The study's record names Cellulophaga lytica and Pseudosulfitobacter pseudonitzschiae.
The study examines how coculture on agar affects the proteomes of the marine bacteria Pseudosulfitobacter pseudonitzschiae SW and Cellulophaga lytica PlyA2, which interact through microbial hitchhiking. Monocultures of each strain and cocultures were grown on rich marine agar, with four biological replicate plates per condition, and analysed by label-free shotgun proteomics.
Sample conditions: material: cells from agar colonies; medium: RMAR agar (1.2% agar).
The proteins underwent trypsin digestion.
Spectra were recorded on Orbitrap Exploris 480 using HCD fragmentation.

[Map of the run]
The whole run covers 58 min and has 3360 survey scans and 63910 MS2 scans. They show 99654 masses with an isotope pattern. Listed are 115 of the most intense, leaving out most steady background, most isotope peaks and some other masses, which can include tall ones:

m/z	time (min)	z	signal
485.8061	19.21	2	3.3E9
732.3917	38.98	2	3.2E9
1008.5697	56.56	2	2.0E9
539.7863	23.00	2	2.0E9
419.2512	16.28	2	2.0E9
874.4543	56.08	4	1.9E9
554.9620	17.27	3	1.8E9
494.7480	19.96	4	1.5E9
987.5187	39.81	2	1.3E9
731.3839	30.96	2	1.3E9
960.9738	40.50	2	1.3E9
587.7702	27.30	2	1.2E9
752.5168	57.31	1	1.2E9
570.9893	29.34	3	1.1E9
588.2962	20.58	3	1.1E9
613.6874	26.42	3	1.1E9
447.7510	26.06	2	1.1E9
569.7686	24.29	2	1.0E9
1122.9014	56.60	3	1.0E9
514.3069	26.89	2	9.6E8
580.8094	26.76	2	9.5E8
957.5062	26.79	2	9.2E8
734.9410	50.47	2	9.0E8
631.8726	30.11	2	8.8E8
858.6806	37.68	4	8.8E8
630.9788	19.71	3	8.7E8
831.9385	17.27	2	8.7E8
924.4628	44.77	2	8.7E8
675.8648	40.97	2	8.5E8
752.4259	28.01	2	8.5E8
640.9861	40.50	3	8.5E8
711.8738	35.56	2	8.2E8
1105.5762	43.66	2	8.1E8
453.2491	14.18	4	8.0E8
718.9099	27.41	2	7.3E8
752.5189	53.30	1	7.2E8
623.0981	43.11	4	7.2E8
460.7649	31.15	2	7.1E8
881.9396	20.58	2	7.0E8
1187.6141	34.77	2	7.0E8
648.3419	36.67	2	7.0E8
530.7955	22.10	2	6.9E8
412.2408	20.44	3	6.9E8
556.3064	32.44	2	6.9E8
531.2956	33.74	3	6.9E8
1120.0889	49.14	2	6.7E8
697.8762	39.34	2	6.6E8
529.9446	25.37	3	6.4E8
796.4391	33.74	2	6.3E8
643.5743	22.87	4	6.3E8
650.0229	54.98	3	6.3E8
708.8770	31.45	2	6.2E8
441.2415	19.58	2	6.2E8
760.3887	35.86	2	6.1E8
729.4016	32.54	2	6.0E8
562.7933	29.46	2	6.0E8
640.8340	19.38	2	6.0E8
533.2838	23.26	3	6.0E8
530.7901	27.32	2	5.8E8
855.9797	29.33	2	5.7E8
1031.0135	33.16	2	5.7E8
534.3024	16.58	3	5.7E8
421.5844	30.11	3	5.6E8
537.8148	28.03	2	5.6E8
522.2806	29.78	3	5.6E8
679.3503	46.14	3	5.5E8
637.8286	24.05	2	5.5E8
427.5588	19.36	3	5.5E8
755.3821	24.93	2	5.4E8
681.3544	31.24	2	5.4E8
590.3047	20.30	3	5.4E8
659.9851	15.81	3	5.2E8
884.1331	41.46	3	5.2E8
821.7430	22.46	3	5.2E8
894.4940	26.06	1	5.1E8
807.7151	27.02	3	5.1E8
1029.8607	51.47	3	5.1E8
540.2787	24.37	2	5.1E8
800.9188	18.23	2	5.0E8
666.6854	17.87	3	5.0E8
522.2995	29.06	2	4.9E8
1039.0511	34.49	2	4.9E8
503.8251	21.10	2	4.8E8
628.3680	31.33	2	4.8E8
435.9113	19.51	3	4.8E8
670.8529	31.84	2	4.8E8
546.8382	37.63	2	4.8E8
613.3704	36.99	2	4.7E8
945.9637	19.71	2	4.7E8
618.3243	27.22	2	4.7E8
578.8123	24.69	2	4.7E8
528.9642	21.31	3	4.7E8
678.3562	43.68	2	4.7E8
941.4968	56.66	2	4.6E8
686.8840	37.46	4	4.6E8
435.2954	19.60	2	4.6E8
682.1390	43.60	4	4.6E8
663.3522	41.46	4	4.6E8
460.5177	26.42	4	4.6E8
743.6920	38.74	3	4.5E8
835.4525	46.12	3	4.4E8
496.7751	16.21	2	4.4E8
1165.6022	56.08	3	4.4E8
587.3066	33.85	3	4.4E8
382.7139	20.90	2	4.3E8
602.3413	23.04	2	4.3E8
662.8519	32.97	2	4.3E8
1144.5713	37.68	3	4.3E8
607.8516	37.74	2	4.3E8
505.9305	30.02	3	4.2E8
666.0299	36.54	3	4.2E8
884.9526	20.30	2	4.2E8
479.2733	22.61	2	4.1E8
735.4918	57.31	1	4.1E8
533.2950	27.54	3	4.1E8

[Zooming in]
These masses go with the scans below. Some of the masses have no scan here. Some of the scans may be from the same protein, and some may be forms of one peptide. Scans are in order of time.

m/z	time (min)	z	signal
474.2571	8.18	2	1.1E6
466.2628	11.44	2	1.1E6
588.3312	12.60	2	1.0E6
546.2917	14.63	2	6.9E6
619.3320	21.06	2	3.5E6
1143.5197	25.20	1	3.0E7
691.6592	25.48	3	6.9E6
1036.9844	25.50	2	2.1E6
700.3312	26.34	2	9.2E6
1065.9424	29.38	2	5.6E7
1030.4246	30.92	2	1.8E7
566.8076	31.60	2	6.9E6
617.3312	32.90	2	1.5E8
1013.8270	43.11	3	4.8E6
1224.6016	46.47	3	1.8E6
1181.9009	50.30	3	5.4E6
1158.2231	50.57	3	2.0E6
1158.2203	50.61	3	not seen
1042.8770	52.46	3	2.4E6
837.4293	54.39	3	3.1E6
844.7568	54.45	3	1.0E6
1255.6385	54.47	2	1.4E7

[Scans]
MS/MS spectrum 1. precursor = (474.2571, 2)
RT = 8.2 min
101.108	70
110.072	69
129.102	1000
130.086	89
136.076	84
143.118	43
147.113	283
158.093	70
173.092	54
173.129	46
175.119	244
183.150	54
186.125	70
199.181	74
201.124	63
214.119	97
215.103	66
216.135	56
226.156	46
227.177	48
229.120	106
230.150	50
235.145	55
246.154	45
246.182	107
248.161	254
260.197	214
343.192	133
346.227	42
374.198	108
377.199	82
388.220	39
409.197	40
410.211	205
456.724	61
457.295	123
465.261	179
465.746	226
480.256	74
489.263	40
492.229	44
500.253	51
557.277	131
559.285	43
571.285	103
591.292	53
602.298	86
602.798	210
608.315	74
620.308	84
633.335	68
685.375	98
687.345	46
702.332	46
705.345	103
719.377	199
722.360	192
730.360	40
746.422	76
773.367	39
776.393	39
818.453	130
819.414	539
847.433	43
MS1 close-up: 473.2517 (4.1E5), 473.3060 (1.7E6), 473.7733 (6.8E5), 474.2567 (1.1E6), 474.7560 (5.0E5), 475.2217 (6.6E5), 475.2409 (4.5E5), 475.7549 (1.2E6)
Peptide candidates: {"KPNQFSAR": "99%"}
Annotated peaks: 101.11 -> a1, 158.09 -> y1-NH3, 175.12 -> y1, 226.16 -> b2, 246.15 -> y2, 410.21 -> y7^2, 465.75 -> parent-NH3^2, 480.26 -> y4, 591.29 -> y5-NH3, 608.32 -> y5, 722.36 -> y6, 819.41 -> y7

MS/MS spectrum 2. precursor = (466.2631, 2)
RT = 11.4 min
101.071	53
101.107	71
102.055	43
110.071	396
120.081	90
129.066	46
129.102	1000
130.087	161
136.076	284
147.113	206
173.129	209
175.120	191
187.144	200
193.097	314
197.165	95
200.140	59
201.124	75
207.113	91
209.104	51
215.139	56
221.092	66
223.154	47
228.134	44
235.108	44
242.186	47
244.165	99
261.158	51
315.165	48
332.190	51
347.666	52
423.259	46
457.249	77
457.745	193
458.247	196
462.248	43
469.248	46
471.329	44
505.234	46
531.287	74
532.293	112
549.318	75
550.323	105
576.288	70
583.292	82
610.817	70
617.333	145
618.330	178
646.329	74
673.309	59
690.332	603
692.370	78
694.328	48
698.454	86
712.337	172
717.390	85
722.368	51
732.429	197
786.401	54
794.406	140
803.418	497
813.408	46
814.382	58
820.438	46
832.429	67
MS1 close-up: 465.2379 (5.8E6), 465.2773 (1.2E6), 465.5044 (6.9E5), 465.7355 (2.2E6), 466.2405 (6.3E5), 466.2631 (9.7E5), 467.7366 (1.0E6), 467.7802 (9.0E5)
Peptide candidates: {"KINNWTR": "85%", "none of these": "15%"}
Annotated peaks: 101.11 -> a1, 175.12 -> y1, 242.19 -> b2, 457.25 -> parent-H2O^2, 457.75 -> parent-NH3^2, 458.25 -> parent-NH3^2 iso1, 462.25 -> y3, 576.29 -> y4, 673.31 -> y5-NH3, 690.33 -> y5, 803.42 -> y6

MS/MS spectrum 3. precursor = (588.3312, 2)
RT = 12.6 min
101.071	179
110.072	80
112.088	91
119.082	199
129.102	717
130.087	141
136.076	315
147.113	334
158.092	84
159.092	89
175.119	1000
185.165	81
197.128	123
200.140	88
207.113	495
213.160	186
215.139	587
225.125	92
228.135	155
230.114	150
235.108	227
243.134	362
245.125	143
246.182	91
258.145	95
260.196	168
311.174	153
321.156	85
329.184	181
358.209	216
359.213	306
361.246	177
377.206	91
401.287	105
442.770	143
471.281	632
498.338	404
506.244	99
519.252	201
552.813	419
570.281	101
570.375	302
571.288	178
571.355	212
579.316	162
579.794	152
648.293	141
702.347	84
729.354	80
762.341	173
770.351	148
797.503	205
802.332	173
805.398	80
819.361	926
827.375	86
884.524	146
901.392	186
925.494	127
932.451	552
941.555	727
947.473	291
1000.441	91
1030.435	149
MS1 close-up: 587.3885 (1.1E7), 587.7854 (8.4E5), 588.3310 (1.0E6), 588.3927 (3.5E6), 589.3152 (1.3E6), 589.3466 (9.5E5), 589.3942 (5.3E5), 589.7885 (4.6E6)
Peptide candidates: {"AYGSGNKPILR": "99%"}
Annotated peaks: 112.09 -> imm. R-NH3, 136.08 -> imm. Y, 158.09 -> y1-NH3, 175.12 -> y1, 207.11 -> a2, 235.11 -> b2, 401.29 -> y3, 442.77 -> y8^2, 471.28 -> y9^2, 498.34 -> y4, 552.81 -> y10^2, 797.50 -> y7, 884.52 -> y8, 941.56 -> y9

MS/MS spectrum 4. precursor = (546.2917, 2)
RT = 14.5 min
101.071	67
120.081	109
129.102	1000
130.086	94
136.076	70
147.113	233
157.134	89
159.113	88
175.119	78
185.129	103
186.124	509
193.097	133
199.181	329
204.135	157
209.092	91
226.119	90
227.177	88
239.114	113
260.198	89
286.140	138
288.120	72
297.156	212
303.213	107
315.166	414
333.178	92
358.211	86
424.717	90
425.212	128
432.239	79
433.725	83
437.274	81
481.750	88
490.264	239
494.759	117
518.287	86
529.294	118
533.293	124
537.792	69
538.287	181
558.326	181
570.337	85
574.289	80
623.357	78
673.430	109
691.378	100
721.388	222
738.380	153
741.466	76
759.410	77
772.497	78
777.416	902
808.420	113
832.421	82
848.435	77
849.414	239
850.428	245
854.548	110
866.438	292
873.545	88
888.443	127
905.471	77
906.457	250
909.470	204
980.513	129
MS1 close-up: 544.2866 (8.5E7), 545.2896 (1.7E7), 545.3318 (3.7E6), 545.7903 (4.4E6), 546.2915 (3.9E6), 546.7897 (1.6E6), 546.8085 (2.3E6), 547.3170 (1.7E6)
Peptide candidates: {"QPVSFTVGEK": "90%", "QPVSFTVEGK": "5%"}
The order of two neighbouring residues is in doubt.
Annotated peaks for the first candidate: 101.07 -> a1, 120.08 -> imm. F, 129.10 -> y1-H2O, 130.09 -> y1-NH3, 147.11 -> y1, 209.09 -> b2-NH3, 226.12 -> b2, 315.17 -> y3-H2O, 333.18 -> y3, 533.29 -> y5, 759.41 -> b7

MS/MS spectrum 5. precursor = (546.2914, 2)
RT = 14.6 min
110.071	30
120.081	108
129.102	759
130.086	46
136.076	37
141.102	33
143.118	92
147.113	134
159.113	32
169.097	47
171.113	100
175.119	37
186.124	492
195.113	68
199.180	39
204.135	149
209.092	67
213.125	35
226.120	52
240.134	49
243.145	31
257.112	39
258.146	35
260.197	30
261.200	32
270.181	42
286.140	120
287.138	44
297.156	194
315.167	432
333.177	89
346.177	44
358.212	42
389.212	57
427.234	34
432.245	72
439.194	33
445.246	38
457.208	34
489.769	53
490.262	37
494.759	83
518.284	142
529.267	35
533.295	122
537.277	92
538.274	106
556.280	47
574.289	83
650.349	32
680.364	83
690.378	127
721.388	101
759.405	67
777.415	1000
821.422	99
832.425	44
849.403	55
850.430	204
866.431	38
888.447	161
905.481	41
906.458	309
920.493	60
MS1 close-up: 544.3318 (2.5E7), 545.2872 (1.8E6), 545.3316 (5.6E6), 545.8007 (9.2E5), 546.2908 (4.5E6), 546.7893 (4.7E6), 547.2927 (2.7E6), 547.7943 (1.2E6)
The same precursor as scan 4 and at about the same time. Recurring here: scan 4's b2, b7, y1, y3 and y5.
Peptide candidates: {"QPVSFTVGEK": "98%"}
Annotated peaks: 120.08 -> imm. F, 129.10 -> y1-H2O, 130.09 -> y1-NH3, 147.11 -> y1, 209.09 -> b2-NH3, 226.12 -> b2, 258.15 -> y2-H2O, 315.17 -> y3-H2O, 333.18 -> y3, 432.25 -> y4, 533.30 -> y5, 680.36 -> y6, 759.41 -> b7

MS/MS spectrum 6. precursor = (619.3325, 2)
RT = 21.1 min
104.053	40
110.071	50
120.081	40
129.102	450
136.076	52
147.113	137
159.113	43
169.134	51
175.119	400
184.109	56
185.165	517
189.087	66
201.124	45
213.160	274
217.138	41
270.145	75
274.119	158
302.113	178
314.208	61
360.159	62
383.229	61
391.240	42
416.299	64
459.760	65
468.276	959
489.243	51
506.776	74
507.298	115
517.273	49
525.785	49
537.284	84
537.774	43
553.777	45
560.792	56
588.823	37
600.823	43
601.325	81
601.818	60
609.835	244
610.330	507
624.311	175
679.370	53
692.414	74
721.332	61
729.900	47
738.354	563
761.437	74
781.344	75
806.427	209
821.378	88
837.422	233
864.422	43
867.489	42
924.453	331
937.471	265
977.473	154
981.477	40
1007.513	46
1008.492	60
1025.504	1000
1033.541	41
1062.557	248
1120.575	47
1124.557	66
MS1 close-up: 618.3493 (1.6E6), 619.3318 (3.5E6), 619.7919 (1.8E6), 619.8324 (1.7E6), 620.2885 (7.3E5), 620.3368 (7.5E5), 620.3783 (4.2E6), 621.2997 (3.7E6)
Peptide candidates: {"LVTSVNSTFNR": "99%"}
Annotated peaks: 120.08 -> imm. F, 175.12 -> y1, 185.17 -> a2, 189.09 -> int. TS, 201.12 -> int. VT, 213.16 -> b2, 314.21 -> b3, 383.23 -> b4-H2O, 537.28 -> y4, 610.33 -> parent-H2O^2, 624.31 -> y5, 721.33 -> y6-NH3, 738.35 -> y6, 837.42 -> y7, 924.45 -> y8, 1025.50 -> y9

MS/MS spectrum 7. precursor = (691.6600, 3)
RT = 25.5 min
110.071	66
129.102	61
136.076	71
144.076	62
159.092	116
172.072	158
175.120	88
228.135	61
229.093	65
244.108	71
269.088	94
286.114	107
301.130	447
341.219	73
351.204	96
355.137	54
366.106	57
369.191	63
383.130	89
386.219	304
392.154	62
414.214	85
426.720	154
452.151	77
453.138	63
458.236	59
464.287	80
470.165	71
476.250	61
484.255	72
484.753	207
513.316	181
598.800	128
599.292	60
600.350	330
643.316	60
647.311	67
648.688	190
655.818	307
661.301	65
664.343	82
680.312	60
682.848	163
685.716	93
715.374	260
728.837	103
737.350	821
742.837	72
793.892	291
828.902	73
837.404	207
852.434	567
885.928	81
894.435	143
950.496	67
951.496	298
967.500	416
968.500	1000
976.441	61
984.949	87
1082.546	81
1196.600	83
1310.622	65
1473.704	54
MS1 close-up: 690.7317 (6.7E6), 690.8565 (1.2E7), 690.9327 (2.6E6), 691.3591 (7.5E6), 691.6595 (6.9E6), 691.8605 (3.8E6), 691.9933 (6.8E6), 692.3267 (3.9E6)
Peptide candidates: {"NGNNSIYNNMVHDSPGAIR": "99%"}
Annotated peaks: 110.07 -> imm. H, 136.08 -> imm. Y, 144.08 -> a2, 172.07 -> b2, 175.12 -> y1, 229.09 -> int. NN, 269.09 -> b3-NH3, 286.11 -> b3, 383.13 -> b4-NH3, 392.15 -> int. YNN, 426.72 -> y8^2, 470.17 -> b5-NH3, 476.25 -> y9^2, 513.32 -> y5, 598.80 -> y11^2, 600.35 -> y6, 647.31 -> y12-NH3^2, 655.82 -> y12^2, 715.37 -> y7, 728.84 -> y13-NH3^2, 737.35 -> y13^2, 793.89 -> y14^2, 828.90 -> y15-NH3^2, 837.40 -> y15^2, 852.43 -> y8, 885.93 -> y16-NH3^2, 894.44 -> y16^2, 951.50 -> y9, 1082.55 -> y10, 1196.60 -> y11, 1310.62 -> y12, 1473.70 -> y13
Probable co-eluting peptide: WGGIPNLGQHSSK, charge 2, m/z 690.86; its peaks: 244.11 -> b2, 301.13 -> b3, 414.21 -> b4, 458.24 -> y4, 643.32 -> y6, 967.50 -> y9

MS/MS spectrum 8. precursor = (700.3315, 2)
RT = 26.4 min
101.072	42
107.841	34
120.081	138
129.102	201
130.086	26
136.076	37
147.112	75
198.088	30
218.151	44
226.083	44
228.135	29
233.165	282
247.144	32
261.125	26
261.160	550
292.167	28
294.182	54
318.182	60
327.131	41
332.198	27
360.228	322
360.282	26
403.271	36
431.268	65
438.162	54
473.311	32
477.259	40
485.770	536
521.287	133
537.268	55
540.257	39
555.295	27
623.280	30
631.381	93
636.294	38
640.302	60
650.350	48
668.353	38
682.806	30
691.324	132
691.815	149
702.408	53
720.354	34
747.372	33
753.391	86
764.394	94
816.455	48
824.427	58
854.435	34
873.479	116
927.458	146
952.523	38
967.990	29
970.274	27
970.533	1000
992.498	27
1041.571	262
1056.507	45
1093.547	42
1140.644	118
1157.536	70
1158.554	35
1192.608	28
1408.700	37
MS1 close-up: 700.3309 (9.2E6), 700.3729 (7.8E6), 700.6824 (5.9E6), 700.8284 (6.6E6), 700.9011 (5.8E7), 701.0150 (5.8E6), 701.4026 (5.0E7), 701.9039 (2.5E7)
Peptide candidates: {"QNTEYNLNEFK": "99%"}
Annotated peaks: 101.07 -> a1, 120.08 -> imm. F, 129.10 -> y1-H2O, 130.09 -> y1-NH3, 136.08 -> imm. Y, 147.11 -> y1, 226.08 -> b2-NH3, 294.18 -> y2, 327.13 -> b3-NH3, 537.27 -> y4, 636.29 -> y10^2, 650.35 -> y5, 691.32 -> parent-H2O^2, 691.82 -> parent-NH3^2, 747.37 -> y6-NH3, 764.39 -> y6, 927.46 -> y7, 1056.51 -> y8, 1157.54 -> y9

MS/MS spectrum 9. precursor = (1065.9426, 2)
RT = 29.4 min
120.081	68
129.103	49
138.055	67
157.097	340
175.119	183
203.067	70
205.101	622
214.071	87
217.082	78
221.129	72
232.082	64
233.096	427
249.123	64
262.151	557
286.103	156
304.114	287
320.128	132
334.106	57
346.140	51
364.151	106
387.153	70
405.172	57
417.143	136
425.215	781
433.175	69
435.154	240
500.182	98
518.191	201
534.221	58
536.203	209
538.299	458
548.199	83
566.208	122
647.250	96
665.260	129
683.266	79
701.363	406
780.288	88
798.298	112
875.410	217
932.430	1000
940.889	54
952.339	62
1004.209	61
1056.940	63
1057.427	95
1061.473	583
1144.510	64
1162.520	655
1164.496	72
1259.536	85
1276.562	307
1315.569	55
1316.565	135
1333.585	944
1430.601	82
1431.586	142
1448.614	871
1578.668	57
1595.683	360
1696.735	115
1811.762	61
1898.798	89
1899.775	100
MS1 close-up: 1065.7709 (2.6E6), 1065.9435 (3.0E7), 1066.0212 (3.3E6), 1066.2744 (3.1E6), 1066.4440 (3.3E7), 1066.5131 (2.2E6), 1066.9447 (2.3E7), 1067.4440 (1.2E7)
Peptide candidates: {"TMSDTFDGNTEGC[+71.0371]YLYSR": "90%"}
Annotated peaks: 120.08 -> imm. F, 175.12 -> y1, 203.07 -> int. SD, 205.10 -> a2, 217.08 -> int. DT, 221.13 -> int. TF-CO, 233.10 -> b2, 249.12 -> int. TF, 262.15 -> y2, 286.10 -> int. SDT-H2O, 304.11 -> int. SDT, 320.13 -> b3, 334.11 -> int. MSD, 346.14 -> int. DTF-H2O, 364.15 -> int. DTF, 417.14 -> b4-H2O, 425.22 -> y3, 435.15 -> b4, 518.19 -> b5-H2O, 536.20 -> b5, 538.30 -> y4, 665.26 -> b6-H2O, 683.27 -> b6, 701.36 -> y5, 780.29 -> b7-H2O, 798.30 -> b7, 875.41 -> y6, 932.43 -> y7, 940.89 -> y16-H2O^2, 952.34 -> b9-NH3, 1056.94 -> parent-H2O^2, 1057.43 -> parent-NH3^2, 1061.47 -> y8, 1144.51 -> y9-H2O, 1162.52 -> y9, 1259.54 -> y10-NH3, 1276.56 -> y10, 1315.57 -> y11-H2O, 1316.57 -> y11-NH3, 1333.59 -> y11, 1430.60 -> y12-H2O, 1431.59 -> y12-NH3, 1448.61 -> y12, 1578.67 -> y13-NH3, 1595.68 -> y13, 1696.74 -> y14, 1811.76 -> y15, 1898.80 -> y16

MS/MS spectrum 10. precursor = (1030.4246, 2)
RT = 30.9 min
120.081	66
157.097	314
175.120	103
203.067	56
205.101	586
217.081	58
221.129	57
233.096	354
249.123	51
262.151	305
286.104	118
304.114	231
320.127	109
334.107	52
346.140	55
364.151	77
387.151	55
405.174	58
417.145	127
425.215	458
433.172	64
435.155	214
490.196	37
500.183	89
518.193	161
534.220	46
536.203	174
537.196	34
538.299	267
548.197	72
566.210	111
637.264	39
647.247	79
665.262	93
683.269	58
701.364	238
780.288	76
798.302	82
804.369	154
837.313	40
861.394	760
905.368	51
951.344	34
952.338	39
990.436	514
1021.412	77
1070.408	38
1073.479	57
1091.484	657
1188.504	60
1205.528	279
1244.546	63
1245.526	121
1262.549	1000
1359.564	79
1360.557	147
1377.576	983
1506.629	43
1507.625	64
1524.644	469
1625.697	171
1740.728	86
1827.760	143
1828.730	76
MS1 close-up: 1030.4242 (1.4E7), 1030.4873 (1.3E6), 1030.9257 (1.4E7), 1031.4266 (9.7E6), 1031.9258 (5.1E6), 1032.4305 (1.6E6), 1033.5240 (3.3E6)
Compared with scan 9, this peptide measures about 71.04 Da lighter. Recurring here: scan 9's b5, b6, b7, y1, y2, y3, y4 and y5. Moved by the same mass: that scan's y6 to 804.37, y7 to 861.39, y8 to 990.44, y9 to 1091.48, y10 to 1205.53.
Peptide candidates: {"TMSDTFDGNTEGCYLYSR": "90%"}
Annotated peaks: 120.08 -> imm. F, 175.12 -> y1, 203.07 -> int. SD, 205.10 -> a2, 217.08 -> int. DT, 221.13 -> int. TF-CO, 233.10 -> b2, 249.12 -> int. TF, 262.15 -> y2, 286.10 -> int. SDT-H2O, 304.11 -> int. SDT, 320.13 -> b3, 334.11 -> int. MSD, 346.14 -> int. DTF-H2O, 364.15 -> int. DTF, 417.15 -> b4-H2O, 425.22 -> y3, 435.16 -> b4, 518.19 -> b5-H2O, 536.20 -> b5, 538.30 -> y4, 665.26 -> b6-H2O, 683.27 -> b6, 701.36 -> y5, 780.29 -> b7-H2O, 798.30 -> b7, 804.37 -> y6, 837.31 -> b8-H2O, 861.39 -> y7, 905.37 -> y16-H2O^2, 951.34 -> b9-H2O, 952.34 -> b9-NH3, 990.44 -> y8, 1021.41 -> parent-H2O^2, 1070.41 -> b10, 1073.48 -> y9-H2O, 1091.48 -> y9, 1188.50 -> y10-NH3, 1205.53 -> y10, 1244.55 -> y11-H2O, 1245.53 -> y11-NH3, 1262.55 -> y11, 1359.56 -> y12-H2O, 1360.56 -> y12-NH3, 1377.58 -> y12, 1506.63 -> y13-H2O, 1507.63 -> y13-NH3, 1524.64 -> y13, 1625.70 -> y14, 1740.73 -> y15, 1827.76 -> y16

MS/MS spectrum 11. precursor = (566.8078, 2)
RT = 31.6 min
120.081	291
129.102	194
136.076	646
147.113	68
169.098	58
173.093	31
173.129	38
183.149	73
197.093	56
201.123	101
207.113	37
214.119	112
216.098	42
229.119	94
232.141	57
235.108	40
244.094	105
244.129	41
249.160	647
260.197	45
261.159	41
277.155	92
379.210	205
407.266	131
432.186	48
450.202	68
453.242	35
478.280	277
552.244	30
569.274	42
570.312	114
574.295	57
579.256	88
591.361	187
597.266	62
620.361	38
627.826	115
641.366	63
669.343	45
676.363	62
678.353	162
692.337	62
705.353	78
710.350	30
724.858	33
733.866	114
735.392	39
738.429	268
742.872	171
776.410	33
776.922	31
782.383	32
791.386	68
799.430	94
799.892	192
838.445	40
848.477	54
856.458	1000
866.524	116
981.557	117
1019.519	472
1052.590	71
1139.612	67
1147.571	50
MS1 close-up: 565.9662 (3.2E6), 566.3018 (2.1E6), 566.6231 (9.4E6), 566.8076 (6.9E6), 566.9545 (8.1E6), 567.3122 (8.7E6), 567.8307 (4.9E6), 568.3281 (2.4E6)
Peptide candidates: {"IYGGTYAFLK": "99%"}
Annotated peaks: 120.08 -> imm. F, 129.10 -> y1-H2O, 136.08 -> imm. Y, 147.11 -> y1, 207.11 -> int. YA-CO, 216.10 -> int. GGT, 235.11 -> int. YA, 249.16 -> a2, 260.20 -> y2, 261.16 -> int. FL, 277.16 -> b2, 407.27 -> y3, 641.37 -> y5, 799.43 -> y7, 838.45 -> y8-H2O, 856.46 -> y8, 1019.52 -> y9

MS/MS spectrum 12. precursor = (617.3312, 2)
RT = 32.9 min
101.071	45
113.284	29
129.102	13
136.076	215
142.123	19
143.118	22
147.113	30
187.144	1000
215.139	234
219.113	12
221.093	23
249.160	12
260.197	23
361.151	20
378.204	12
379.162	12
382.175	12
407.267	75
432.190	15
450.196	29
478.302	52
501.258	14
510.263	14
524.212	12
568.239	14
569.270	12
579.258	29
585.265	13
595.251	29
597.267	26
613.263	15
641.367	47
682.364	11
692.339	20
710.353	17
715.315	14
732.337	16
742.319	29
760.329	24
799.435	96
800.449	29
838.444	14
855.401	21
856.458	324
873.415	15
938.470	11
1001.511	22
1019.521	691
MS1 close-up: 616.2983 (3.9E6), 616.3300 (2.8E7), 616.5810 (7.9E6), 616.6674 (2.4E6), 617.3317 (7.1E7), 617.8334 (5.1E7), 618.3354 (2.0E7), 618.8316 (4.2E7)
Compared with scan 11, the neutral mass is about 101.05 Da heavier. The peaks in common include scan 11's y1, y2, y3, y5, y7, y8 and y9. Shifted by that mass: scan 11's b2 to 378.20 (b3 here).
Peptide candidates: {"TIYGGTYAFLK": "99%"}
Annotated peaks: 129.10 -> y1-H2O, 136.08 -> imm. Y, 147.11 -> y1, 187.14 -> a2, 215.14 -> b2, 219.11 -> int. AF, 221.09 -> int. YG, 260.20 -> y2, 378.20 -> b3, 379.16 -> int. YGGT, 382.18 -> int. YAF, 407.27 -> y3, 478.30 -> y4, 501.26 -> y9-H2O^2, 510.26 -> y9^2, 641.37 -> y5, 799.44 -> y7, 838.44 -> y8-H2O, 856.46 -> y8, 1001.51 -> y9-H2O, 1019.52 -> y9

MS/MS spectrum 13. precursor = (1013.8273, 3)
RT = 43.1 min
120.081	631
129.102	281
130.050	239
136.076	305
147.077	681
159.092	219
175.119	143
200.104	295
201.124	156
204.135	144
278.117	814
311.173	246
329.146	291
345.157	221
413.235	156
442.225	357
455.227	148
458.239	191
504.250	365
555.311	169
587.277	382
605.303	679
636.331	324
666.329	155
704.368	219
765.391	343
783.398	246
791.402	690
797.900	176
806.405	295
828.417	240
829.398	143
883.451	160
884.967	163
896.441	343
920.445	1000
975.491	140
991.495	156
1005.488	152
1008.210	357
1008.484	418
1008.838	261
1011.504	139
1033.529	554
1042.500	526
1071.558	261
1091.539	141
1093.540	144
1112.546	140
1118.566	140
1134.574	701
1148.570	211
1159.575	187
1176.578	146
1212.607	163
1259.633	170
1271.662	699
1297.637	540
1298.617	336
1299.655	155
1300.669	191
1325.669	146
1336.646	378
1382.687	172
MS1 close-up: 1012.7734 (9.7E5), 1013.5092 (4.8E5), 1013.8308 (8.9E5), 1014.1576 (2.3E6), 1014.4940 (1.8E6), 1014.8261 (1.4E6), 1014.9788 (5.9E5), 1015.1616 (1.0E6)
Peptide candidates: {"GKADAGSPVTSQLIDNGMYTIESVTSNQR": "90%"}
Annotated peaks: 136.08 -> imm. Y, 175.12 -> y1, 504.25 -> y4, 587.28 -> b7, 605.30 -> y5, 666.33 -> b8-H2O, 704.37 -> y6, 765.39 -> b9-H2O, 783.40 -> b9, 791.40 -> y7, 806.41 -> b17^2, 920.45 -> y8, 1033.53 -> y9, 1134.57 -> y10, 1212.61 -> b13, 1297.64 -> y11

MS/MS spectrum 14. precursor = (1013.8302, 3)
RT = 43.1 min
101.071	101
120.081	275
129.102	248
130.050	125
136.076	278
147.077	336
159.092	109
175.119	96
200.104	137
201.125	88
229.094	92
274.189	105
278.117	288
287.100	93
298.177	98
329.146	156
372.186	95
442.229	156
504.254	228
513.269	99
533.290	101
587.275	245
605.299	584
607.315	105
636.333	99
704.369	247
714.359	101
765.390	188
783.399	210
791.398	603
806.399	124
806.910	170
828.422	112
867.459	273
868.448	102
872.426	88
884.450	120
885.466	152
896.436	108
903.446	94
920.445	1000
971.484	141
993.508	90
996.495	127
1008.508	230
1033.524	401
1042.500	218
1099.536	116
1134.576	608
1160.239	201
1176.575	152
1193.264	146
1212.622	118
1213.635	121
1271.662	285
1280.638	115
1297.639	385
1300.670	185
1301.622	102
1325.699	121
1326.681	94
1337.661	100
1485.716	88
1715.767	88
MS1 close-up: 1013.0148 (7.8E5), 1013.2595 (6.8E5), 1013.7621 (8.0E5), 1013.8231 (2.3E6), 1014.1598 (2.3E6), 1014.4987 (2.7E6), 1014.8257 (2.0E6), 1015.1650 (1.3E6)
The same precursor as scan 13 and at about the same time. Shared peaks include that scan's y4, y5, y6, y7, y8, y9, y10 and y11.
Peptide candidates: {"GKADAGSPVTSQLIDNGMYTIESVTSNQR": "99%"}
Annotated peaks: 101.07 -> imm. Q, 120.08 -> b3-H2O^2, 136.08 -> imm. Y, 175.12 -> y1, 201.13 -> int. VT, 287.10 -> int. DNG, 298.18 -> int. PVT, 372.19 -> b4, 504.25 -> y4, 513.27 -> int. PVTSQ, 587.28 -> b7, 605.30 -> y5, 704.37 -> y6, 765.39 -> b9-H2O, 783.40 -> b9, 791.40 -> y7, 806.40 -> b17^2, 884.45 -> b10, 920.45 -> y8, 971.48 -> b11, 1033.52 -> y9, 1099.54 -> b12, 1134.58 -> y10, 1212.62 -> b13, 1213.64 -> b13 iso1, 1297.64 -> y11, 1325.70 -> b14, 1485.72 -> y13

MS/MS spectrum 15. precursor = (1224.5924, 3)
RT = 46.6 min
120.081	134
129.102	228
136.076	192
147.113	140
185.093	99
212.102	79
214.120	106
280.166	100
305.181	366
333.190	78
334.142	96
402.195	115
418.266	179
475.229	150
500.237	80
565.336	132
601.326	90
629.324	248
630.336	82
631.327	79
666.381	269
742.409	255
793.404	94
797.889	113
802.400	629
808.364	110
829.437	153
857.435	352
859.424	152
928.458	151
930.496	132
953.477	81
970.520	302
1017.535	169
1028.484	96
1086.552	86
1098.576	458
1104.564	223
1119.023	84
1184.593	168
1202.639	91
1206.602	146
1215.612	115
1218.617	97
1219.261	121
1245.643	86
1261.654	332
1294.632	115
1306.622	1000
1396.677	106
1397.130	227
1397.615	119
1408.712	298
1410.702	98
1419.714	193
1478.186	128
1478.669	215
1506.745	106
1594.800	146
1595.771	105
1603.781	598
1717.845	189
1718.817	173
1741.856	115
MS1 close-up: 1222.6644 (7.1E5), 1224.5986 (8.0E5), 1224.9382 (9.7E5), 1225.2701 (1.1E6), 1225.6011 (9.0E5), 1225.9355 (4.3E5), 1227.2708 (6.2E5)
Peptide candidates: {"KASDNILDLQYFGEFGGVNPSISDSSTYTFISAK": "90%"}
Annotated peaks: 120.08 -> imm. F, 129.10 -> y1-H2O, 136.08 -> imm. Y, 147.11 -> y1, 185.09 -> int. PS, 212.10 -> int. NP, 214.12 -> int. VN, 305.18 -> y3, 334.14 -> int. FGE, 402.20 -> b4, 418.27 -> y4, 500.24 -> int. PSISD, 565.34 -> y5, 629.32 -> b6, 631.33 -> b11^2, 666.38 -> y6, 742.41 -> b7, 793.40 -> y15-H2O^2, 797.89 -> b14^2, 802.40 -> y15^2, 829.44 -> y7, 857.44 -> b8, 859.42 -> y16^2, 928.46 -> b17^2, 930.50 -> y8, 953.48 -> b9-NH3, 970.52 -> b9, 1017.54 -> y9, 1086.55 -> y10-H2O, 1098.58 -> b10, 1104.56 -> y10, 1218.62 -> parent-H2O^3, 1261.65 -> b11, 1306.62 -> y12, 1408.71 -> b12, 1419.71 -> y13, 1506.75 -> y14, 1594.80 -> b14, 1603.78 -> y15, 1717.85 -> y16, 1718.82 -> b32-H2O^2, 1741.86 -> b15

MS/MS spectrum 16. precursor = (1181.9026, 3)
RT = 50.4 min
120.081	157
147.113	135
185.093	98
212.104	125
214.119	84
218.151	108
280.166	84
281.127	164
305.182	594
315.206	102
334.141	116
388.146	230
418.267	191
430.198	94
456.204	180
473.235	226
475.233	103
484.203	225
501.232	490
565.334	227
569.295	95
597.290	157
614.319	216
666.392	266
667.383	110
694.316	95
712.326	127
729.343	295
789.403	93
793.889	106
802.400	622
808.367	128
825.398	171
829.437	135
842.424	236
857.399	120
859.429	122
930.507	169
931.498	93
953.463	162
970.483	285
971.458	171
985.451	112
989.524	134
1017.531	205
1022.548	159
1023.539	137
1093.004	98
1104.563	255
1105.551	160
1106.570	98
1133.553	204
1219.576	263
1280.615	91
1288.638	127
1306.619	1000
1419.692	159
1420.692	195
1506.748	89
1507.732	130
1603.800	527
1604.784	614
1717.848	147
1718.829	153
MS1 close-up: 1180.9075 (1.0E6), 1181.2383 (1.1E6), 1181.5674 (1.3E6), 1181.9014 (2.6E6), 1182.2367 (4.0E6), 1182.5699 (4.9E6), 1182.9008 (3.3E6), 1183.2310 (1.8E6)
Against scan 15, the neutral mass is about 128.07 Da lighter. Shared peaks include that scan's y10, y12, y13, y14, y15, y15^2, y16 and y16^2. Moved by the same mass: scan 15's b12 to 1280.62 (b11 here).
Peptide candidates: {"ASDNILDLQYFGEFGGVNPSISDSSTYTFISAK": "99%"}
Annotated peaks: 120.08 -> imm. F, 147.11 -> y1, 185.09 -> int. PS, 212.10 -> int. NP, 214.12 -> int. VN, 218.15 -> y2, 305.18 -> y3, 334.14 -> int. FGE, 388.15 -> b4, 418.27 -> y4, 430.20 -> int. SDNI, 473.24 -> a5, 484.20 -> b5-NH3, 501.23 -> b5, 565.33 -> y5, 597.29 -> b6-NH3, 614.32 -> b6, 666.39 -> y6, 712.33 -> b7-NH3, 729.34 -> b7, 793.89 -> y15-NH3^2, 802.40 -> y15^2, 825.40 -> b8-NH3, 829.44 -> y7, 842.42 -> b8, 859.43 -> y16^2, 930.51 -> y8, 953.46 -> b9-NH3, 970.48 -> b9, 1017.53 -> y9, 1104.56 -> y10, 1105.55 -> a10, 1133.55 -> b10, 1219.58 -> y11, 1280.62 -> b11, 1306.62 -> y12, 1419.69 -> y13, 1420.69 -> y13 iso1, 1506.75 -> y14, 1603.80 -> y15, 1717.85 -> y16

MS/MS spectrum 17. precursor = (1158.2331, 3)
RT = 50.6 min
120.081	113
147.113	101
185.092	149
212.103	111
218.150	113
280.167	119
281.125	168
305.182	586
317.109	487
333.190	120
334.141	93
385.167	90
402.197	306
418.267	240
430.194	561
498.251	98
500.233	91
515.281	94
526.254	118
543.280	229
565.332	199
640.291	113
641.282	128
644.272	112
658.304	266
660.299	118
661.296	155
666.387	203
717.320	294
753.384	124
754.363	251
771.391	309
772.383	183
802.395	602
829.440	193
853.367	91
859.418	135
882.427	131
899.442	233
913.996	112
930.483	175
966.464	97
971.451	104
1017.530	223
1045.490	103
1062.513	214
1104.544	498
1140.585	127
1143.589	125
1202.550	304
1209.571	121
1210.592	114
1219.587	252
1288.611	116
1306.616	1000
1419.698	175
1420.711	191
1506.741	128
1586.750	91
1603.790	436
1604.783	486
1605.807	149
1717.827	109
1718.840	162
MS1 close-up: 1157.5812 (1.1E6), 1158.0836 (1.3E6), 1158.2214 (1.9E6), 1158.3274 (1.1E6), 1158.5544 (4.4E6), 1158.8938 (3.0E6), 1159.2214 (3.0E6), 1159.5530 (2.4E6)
Compared with scan 16, this peptide measures about 71.01 Da lighter. The peaks in common include scan 16's y11, y12, y13, y14, y15, y15^2, y16 and y16^2.
Peptide candidates: {"SDNILDLQYFGEFGGVNPSISDSSTYTFISAK": "90%"}
Annotated peaks: 120.08 -> imm. F, 147.11 -> y1, 185.09 -> int. PS, 212.10 -> int. NP, 218.15 -> y2, 305.18 -> y3, 317.11 -> b3, 334.14 -> int. FGE, 402.20 -> a4, 418.27 -> y4, 430.19 -> b4, 500.23 -> int. PSISD, 515.28 -> a5, 526.25 -> b5-NH3, 543.28 -> b5, 565.33 -> y5, 640.29 -> b6-H2O, 641.28 -> b6-NH3, 658.30 -> b6, 666.39 -> y6, 753.38 -> b7-H2O, 754.36 -> b7-NH3, 771.39 -> b7, 802.40 -> y15^2, 829.44 -> y7, 859.42 -> y16^2, 882.43 -> b8-NH3, 899.44 -> b8, 930.48 -> y8, 1017.53 -> y9, 1045.49 -> b9-NH3, 1062.51 -> b9, 1104.54 -> y10, 1202.55 -> y11-NH3, 1209.57 -> b10, 1219.59 -> y11, 1288.61 -> y12-H2O, 1306.62 -> y12, 1419.70 -> y13, 1420.71 -> y13 iso1, 1506.74 -> y14, 1586.75 -> y15-NH3, 1603.79 -> y15, 1604.78 -> y15 iso1, 1717.83 -> y16, 1718.84 -> y16 iso1

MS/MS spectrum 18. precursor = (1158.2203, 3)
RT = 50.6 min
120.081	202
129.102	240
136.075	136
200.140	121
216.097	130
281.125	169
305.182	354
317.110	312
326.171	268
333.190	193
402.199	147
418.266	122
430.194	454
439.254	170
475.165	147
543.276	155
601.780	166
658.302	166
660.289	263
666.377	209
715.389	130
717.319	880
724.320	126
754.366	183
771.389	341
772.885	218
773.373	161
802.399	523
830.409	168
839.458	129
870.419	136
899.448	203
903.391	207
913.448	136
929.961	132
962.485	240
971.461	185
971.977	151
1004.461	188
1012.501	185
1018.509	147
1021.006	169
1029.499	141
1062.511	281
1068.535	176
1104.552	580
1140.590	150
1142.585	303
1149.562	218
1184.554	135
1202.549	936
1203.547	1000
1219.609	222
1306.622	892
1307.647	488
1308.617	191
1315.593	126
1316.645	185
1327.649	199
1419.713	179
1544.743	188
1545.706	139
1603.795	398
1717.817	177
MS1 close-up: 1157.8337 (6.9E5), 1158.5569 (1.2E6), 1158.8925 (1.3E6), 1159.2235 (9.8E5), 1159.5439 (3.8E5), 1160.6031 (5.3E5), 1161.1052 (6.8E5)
The same precursor as scan 17 and at about the same time. Recurring here: scan 17's y4, y6, y10, y12, y13, y15, y15^2 and y16.
Peptide candidates: {"SDNILDLQYFGEFGGVNPSISDSSTYTFISAK": "90%"}
Annotated peaks: 120.08 -> imm. F, 129.10 -> y1-H2O, 136.08 -> imm. Y, 200.14 -> y2-H2O, 305.18 -> y3, 317.11 -> b3, 402.20 -> a4, 418.27 -> y4, 430.19 -> b4, 543.28 -> b5, 601.78 -> y11-NH3^2, 658.30 -> b6, 666.38 -> y6, 754.37 -> b7-NH3, 771.39 -> b7, 802.40 -> y15^2, 899.45 -> b8, 1062.51 -> b9, 1104.55 -> y10, 1202.55 -> y11-NH3, 1203.55 -> y11-NH3 iso1, 1306.62 -> y12, 1419.71 -> y13, 1603.80 -> y15, 1717.82 -> y16

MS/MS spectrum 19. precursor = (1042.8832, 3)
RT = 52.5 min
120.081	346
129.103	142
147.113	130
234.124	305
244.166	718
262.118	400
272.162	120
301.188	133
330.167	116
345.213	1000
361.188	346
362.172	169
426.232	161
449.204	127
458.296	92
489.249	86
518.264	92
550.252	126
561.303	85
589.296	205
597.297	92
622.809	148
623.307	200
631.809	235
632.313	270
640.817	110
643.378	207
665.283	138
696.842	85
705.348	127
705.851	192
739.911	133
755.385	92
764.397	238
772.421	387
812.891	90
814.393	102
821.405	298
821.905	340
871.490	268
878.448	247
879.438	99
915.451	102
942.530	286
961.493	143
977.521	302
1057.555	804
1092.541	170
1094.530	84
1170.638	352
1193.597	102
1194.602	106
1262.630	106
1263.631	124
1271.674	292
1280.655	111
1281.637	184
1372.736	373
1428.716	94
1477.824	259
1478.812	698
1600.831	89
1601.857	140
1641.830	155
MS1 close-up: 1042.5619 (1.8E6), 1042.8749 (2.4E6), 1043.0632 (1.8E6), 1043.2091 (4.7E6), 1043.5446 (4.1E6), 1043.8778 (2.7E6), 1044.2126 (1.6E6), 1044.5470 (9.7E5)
Peptide candidates: {"NFVQKFNVDTSFVDITTIDAVENAITPK": "90%"}
Annotated peaks: 120.08 -> imm. F, 129.10 -> y1-H2O, 147.11 -> y1, 234.12 -> a2, 244.17 -> y2, 262.12 -> b2, 330.17 -> int. DIT, 345.21 -> y3, 361.19 -> b3, 362.17 -> int. FVD, 449.20 -> int. SFVD, 458.30 -> y4, 489.25 -> b4, 597.30 -> b10^2, 631.81 -> b11-H2O^2, 632.31 -> b11-H2O^2 iso1, 640.82 -> b11^2, 643.38 -> y6, 705.35 -> b12-H2O^2, 705.85 -> b12-H2O^2 iso1, 755.39 -> y7-NH3, 772.42 -> y7, 812.89 -> b14-NH3^2, 821.41 -> b14^2, 821.91 -> b14^2 iso1, 871.49 -> y8, 878.45 -> b7, 942.53 -> y9, 977.52 -> b8, 1057.56 -> y10, 1092.54 -> b9, 1170.64 -> y11, 1193.60 -> b10, 1194.60 -> b10 iso1, 1262.63 -> b11-H2O, 1263.63 -> b11-H2O iso1, 1271.67 -> y12, 1372.74 -> y13, 1600.83 -> y15

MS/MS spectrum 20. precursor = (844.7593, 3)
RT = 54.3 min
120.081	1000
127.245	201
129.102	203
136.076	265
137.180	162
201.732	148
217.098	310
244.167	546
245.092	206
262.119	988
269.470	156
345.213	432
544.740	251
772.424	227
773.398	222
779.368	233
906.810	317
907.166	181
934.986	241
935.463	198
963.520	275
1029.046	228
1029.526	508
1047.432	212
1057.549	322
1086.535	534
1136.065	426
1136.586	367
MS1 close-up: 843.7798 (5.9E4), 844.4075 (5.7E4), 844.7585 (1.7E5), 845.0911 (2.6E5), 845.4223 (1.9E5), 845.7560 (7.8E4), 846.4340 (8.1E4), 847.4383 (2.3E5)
Peptide candidates: {"FNVDTSFVDITTIDAVENAITPK plus a sodium ion in place of a proton (+21.982 Da), site not determined": "40%", "none of these": "60%"}
Annotated peaks: 120.08 -> imm. F, 129.10 -> y1-H2O, 244.17 -> y2, 245.09 -> b2-NH3, 262.12 -> b2, 345.21 -> y3, 772.42 -> y7, 934.99 -> y17^2, 1047.43 -> b9, 1057.55 -> y10, 1086.54 -> y20^2, 1136.07 -> y21^2

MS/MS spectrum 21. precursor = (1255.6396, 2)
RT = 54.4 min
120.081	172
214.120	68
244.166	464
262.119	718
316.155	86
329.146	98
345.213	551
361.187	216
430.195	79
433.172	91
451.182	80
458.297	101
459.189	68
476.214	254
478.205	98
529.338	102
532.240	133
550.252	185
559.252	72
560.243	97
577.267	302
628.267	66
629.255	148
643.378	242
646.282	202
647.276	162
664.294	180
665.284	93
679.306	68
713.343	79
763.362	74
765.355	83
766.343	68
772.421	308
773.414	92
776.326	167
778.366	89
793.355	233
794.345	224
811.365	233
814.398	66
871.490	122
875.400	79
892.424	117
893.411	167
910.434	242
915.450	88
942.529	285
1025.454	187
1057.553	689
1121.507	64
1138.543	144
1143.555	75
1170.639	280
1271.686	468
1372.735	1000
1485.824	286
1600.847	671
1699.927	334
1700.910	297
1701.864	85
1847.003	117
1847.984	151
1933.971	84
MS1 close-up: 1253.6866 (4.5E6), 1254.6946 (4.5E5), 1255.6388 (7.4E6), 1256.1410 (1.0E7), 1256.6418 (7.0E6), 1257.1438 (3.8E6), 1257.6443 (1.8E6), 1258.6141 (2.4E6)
Compared with scan 19, this peptide measures about 616.36 Da lighter. Recurring here: that scan's y7, y8, y9, y10, y11, y12, y13 and y15.
Peptide candidates: {"FNVDTSFVDITTIDAVENAITPK": "98%"}
Annotated peaks: 120.08 -> imm. F, 214.12 -> int. NV, 244.17 -> y2, 262.12 -> b2, 329.15 -> int. NVD, 345.21 -> y3, 361.19 -> b3, 430.20 -> int. NVDT, 451.18 -> int. DTSF, 458.30 -> y4, 459.19 -> b4-NH3, 476.21 -> b4, 529.34 -> y5, 559.25 -> b5-H2O, 577.27 -> b5, 643.38 -> y6, 646.28 -> b6-H2O, 664.29 -> b6, 772.42 -> y7, 793.36 -> b7-H2O, 811.37 -> b7, 871.49 -> y8, 892.42 -> b8-H2O, 893.41 -> b8-NH3, 910.43 -> b8, 942.53 -> y9, 1025.45 -> b9, 1057.55 -> y10, 1121.51 -> b10-NH3, 1138.54 -> b10, 1170.64 -> y11, 1271.69 -> y12, 1372.74 -> y13, 1485.82 -> y14, 1600.85 -> y15, 1699.93 -> y16

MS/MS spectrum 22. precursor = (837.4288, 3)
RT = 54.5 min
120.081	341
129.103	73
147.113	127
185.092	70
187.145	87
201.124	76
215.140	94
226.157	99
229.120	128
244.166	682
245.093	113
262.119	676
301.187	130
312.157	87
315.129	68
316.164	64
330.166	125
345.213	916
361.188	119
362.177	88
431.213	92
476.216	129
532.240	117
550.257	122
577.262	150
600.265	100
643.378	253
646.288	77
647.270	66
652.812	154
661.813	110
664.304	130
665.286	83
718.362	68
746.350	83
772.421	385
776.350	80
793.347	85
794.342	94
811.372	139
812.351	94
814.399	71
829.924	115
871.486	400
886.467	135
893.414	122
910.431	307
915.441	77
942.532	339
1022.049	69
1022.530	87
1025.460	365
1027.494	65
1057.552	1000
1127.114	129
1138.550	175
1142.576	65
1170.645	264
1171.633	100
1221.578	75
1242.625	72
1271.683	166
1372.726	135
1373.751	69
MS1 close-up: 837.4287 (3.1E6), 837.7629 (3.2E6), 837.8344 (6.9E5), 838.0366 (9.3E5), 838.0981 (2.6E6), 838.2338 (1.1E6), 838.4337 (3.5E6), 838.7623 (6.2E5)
Same neutral mass as scan 21, at another charge and at about the same time. Shared peaks include scan 21's y6, y7, y8, y9, y10, y11, y12 and y13.
Peptide candidates: {"FNVDTSFVDITTIDAVENAITPK": "99%"}
Annotated peaks: 120.08 -> imm. F, 129.10 -> y1-H2O, 147.11 -> y1, 187.15 -> int. IT-CO, 201.12 -> int. DI-CO, 215.14 -> int. IT, 226.16 -> y2-H2O, 229.12 -> int. DI, 244.17 -> y2, 245.09 -> b2-NH3, 262.12 -> b2, 312.16 -> int. DIT-H2O, 315.13 -> int. ENA, 330.17 -> int. DIT, 345.21 -> y3, 361.19 -> b3, 431.21 -> int. DITT, 476.22 -> b4, 577.26 -> b5, 643.38 -> y6, 646.29 -> b6-H2O, 647.27 -> b6-NH3, 772.42 -> y7, 793.35 -> b7-H2O, 794.34 -> b7-NH3, 811.37 -> b7, 871.49 -> y8, 893.41 -> b8-NH3, 910.43 -> b8, 942.53 -> y9, 1025.46 -> b9, 1057.55 -> y10, 1138.55 -> b10, 1170.65 -> y11, 1221.58 -> b11-H2O, 1271.68 -> y12, 1372.73 -> y13

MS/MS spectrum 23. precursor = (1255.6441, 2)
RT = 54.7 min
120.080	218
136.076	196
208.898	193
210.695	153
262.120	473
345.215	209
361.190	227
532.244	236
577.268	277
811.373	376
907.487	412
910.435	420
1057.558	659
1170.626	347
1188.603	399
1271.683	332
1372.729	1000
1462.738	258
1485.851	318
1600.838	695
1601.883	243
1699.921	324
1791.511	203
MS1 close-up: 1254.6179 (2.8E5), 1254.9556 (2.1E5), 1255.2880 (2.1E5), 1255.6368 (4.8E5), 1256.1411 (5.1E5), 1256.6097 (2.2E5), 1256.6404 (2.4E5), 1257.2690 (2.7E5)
Same precursor as scan 21 and at about the same time. The peaks in common include scan 21's y3, y10, y11, y12, y13, y14, y15 and y16.
Peptide candidates: {"FNVDTSFVDITTIDAVENAITPK": "90%"}
Annotated peaks: 120.08 -> imm. F, 262.12 -> b2, 345.22 -> y3, 361.19 -> b3, 577.27 -> b5, 811.37 -> b7, 910.44 -> b8, 1057.56 -> y10, 1170.63 -> y11, 1271.68 -> y12, 1372.73 -> y13, 1485.85 -> y14, 1600.84 -> y15, 1699.92 -> y16

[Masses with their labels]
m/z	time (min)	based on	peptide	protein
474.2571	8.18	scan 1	KPNQFSAR	Parallel beta-helix repeat (F0RDX5)
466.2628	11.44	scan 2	KINNWTR	Parallel beta-helix repeat (F0RDX5)
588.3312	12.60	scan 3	AYGSGNKPILR	Parallel beta-helix repeat (F0RDX5)
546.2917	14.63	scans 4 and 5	QPVSFTVGEK	ATP binding protein (F0RGK5)
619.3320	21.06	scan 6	LVTSVNSTFNR	ATP binding protein (F0RGK5)
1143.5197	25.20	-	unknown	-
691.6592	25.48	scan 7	NGNNSIYNNMVHDSPGAIR	Parallel beta-helix repeat (F0RDX5)
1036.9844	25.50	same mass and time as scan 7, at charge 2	NGNNSIYNNMVHDSPGAIR	Parallel beta-helix repeat (F0RDX5)
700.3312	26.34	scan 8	QNTEYNLNEFK	Parallel beta-helix repeat (F0RDX5)
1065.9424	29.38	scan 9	TMSDTFDGNTEGC[+71.0371]YLYSR	Cystathionine gamma-lyase (F0RCW0)
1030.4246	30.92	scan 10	TMSDTFDGNTEGCYLYSR	Cystathionine gamma-lyase (F0RCW0)
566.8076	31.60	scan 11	IYGGTYAFLK	Cystathionine gamma-lyase (F0RCW0)
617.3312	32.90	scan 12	TIYGGTYAFLK	Cystathionine gamma-lyase (F0RCW0)
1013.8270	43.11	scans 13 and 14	GKADAGSPVTSQLIDNGMYTIESVTSNQR	Parallel beta-helix repeat (F0RDX5)
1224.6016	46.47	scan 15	KASDNILDLQYFGEFGGVNPSISDSSTYTFISAK	Cystathionine gamma-lyase (F0RCW0)
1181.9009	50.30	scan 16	ASDNILDLQYFGEFGGVNPSISDSSTYTFISAK	Cystathionine gamma-lyase (F0RCW0)
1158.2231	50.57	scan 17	SDNILDLQYFGEFGGVNPSISDSSTYTFISAK	Cystathionine gamma-lyase (F0RCW0)
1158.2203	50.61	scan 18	SDNILDLQYFGEFGGVNPSISDSSTYTFISAK	Cystathionine gamma-lyase (F0RCW0)
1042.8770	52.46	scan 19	NFVQKFNVDTSFVDITTIDAVENAITPK	Cystathionine gamma-lyase (F0RCW0)
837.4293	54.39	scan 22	FNVDTSFVDITTIDAVENAITPK	Cystathionine gamma-lyase (F0RCW0)
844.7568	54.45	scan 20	FNVDTSFVDITTIDAVENAITPK with a sodium ion in place of a proton (+21.982 Da) (unlocalised) (only a guess)	Cystathionine gamma-lyase (F0RCW0), if the peptide is right
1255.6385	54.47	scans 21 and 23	FNVDTSFVDITTIDAVENAITPK	Cystathionine gamma-lyase (F0RCW0)

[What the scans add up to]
- Scans 1, 2, 3, 7, 8, 13 and 14: 6 peptides of Parallel beta-helix repeat (Celly_3113, F0RDX5). These scans cover residues 97-107, 111-117, 444-462, 553-560, 599-609 and 681-709 of its 912 residues.
- Scans 4, 5 and 6: 2 peptides of ATP binding protein (Celly_0195, F0RGK5). These scans cover residues 32-42 and 197-206 of its 242 residues.
- Scans 9, 10, 11, 12, 15, 16, 17, 18, 19, 21, 22 and 23: 8 peptides of Cystathionine gamma-lyase (Celly_3025, F0RCW0). These scans cover residues 4-55 and 106-144 of its 400 residues. Scan 20 may belong here too.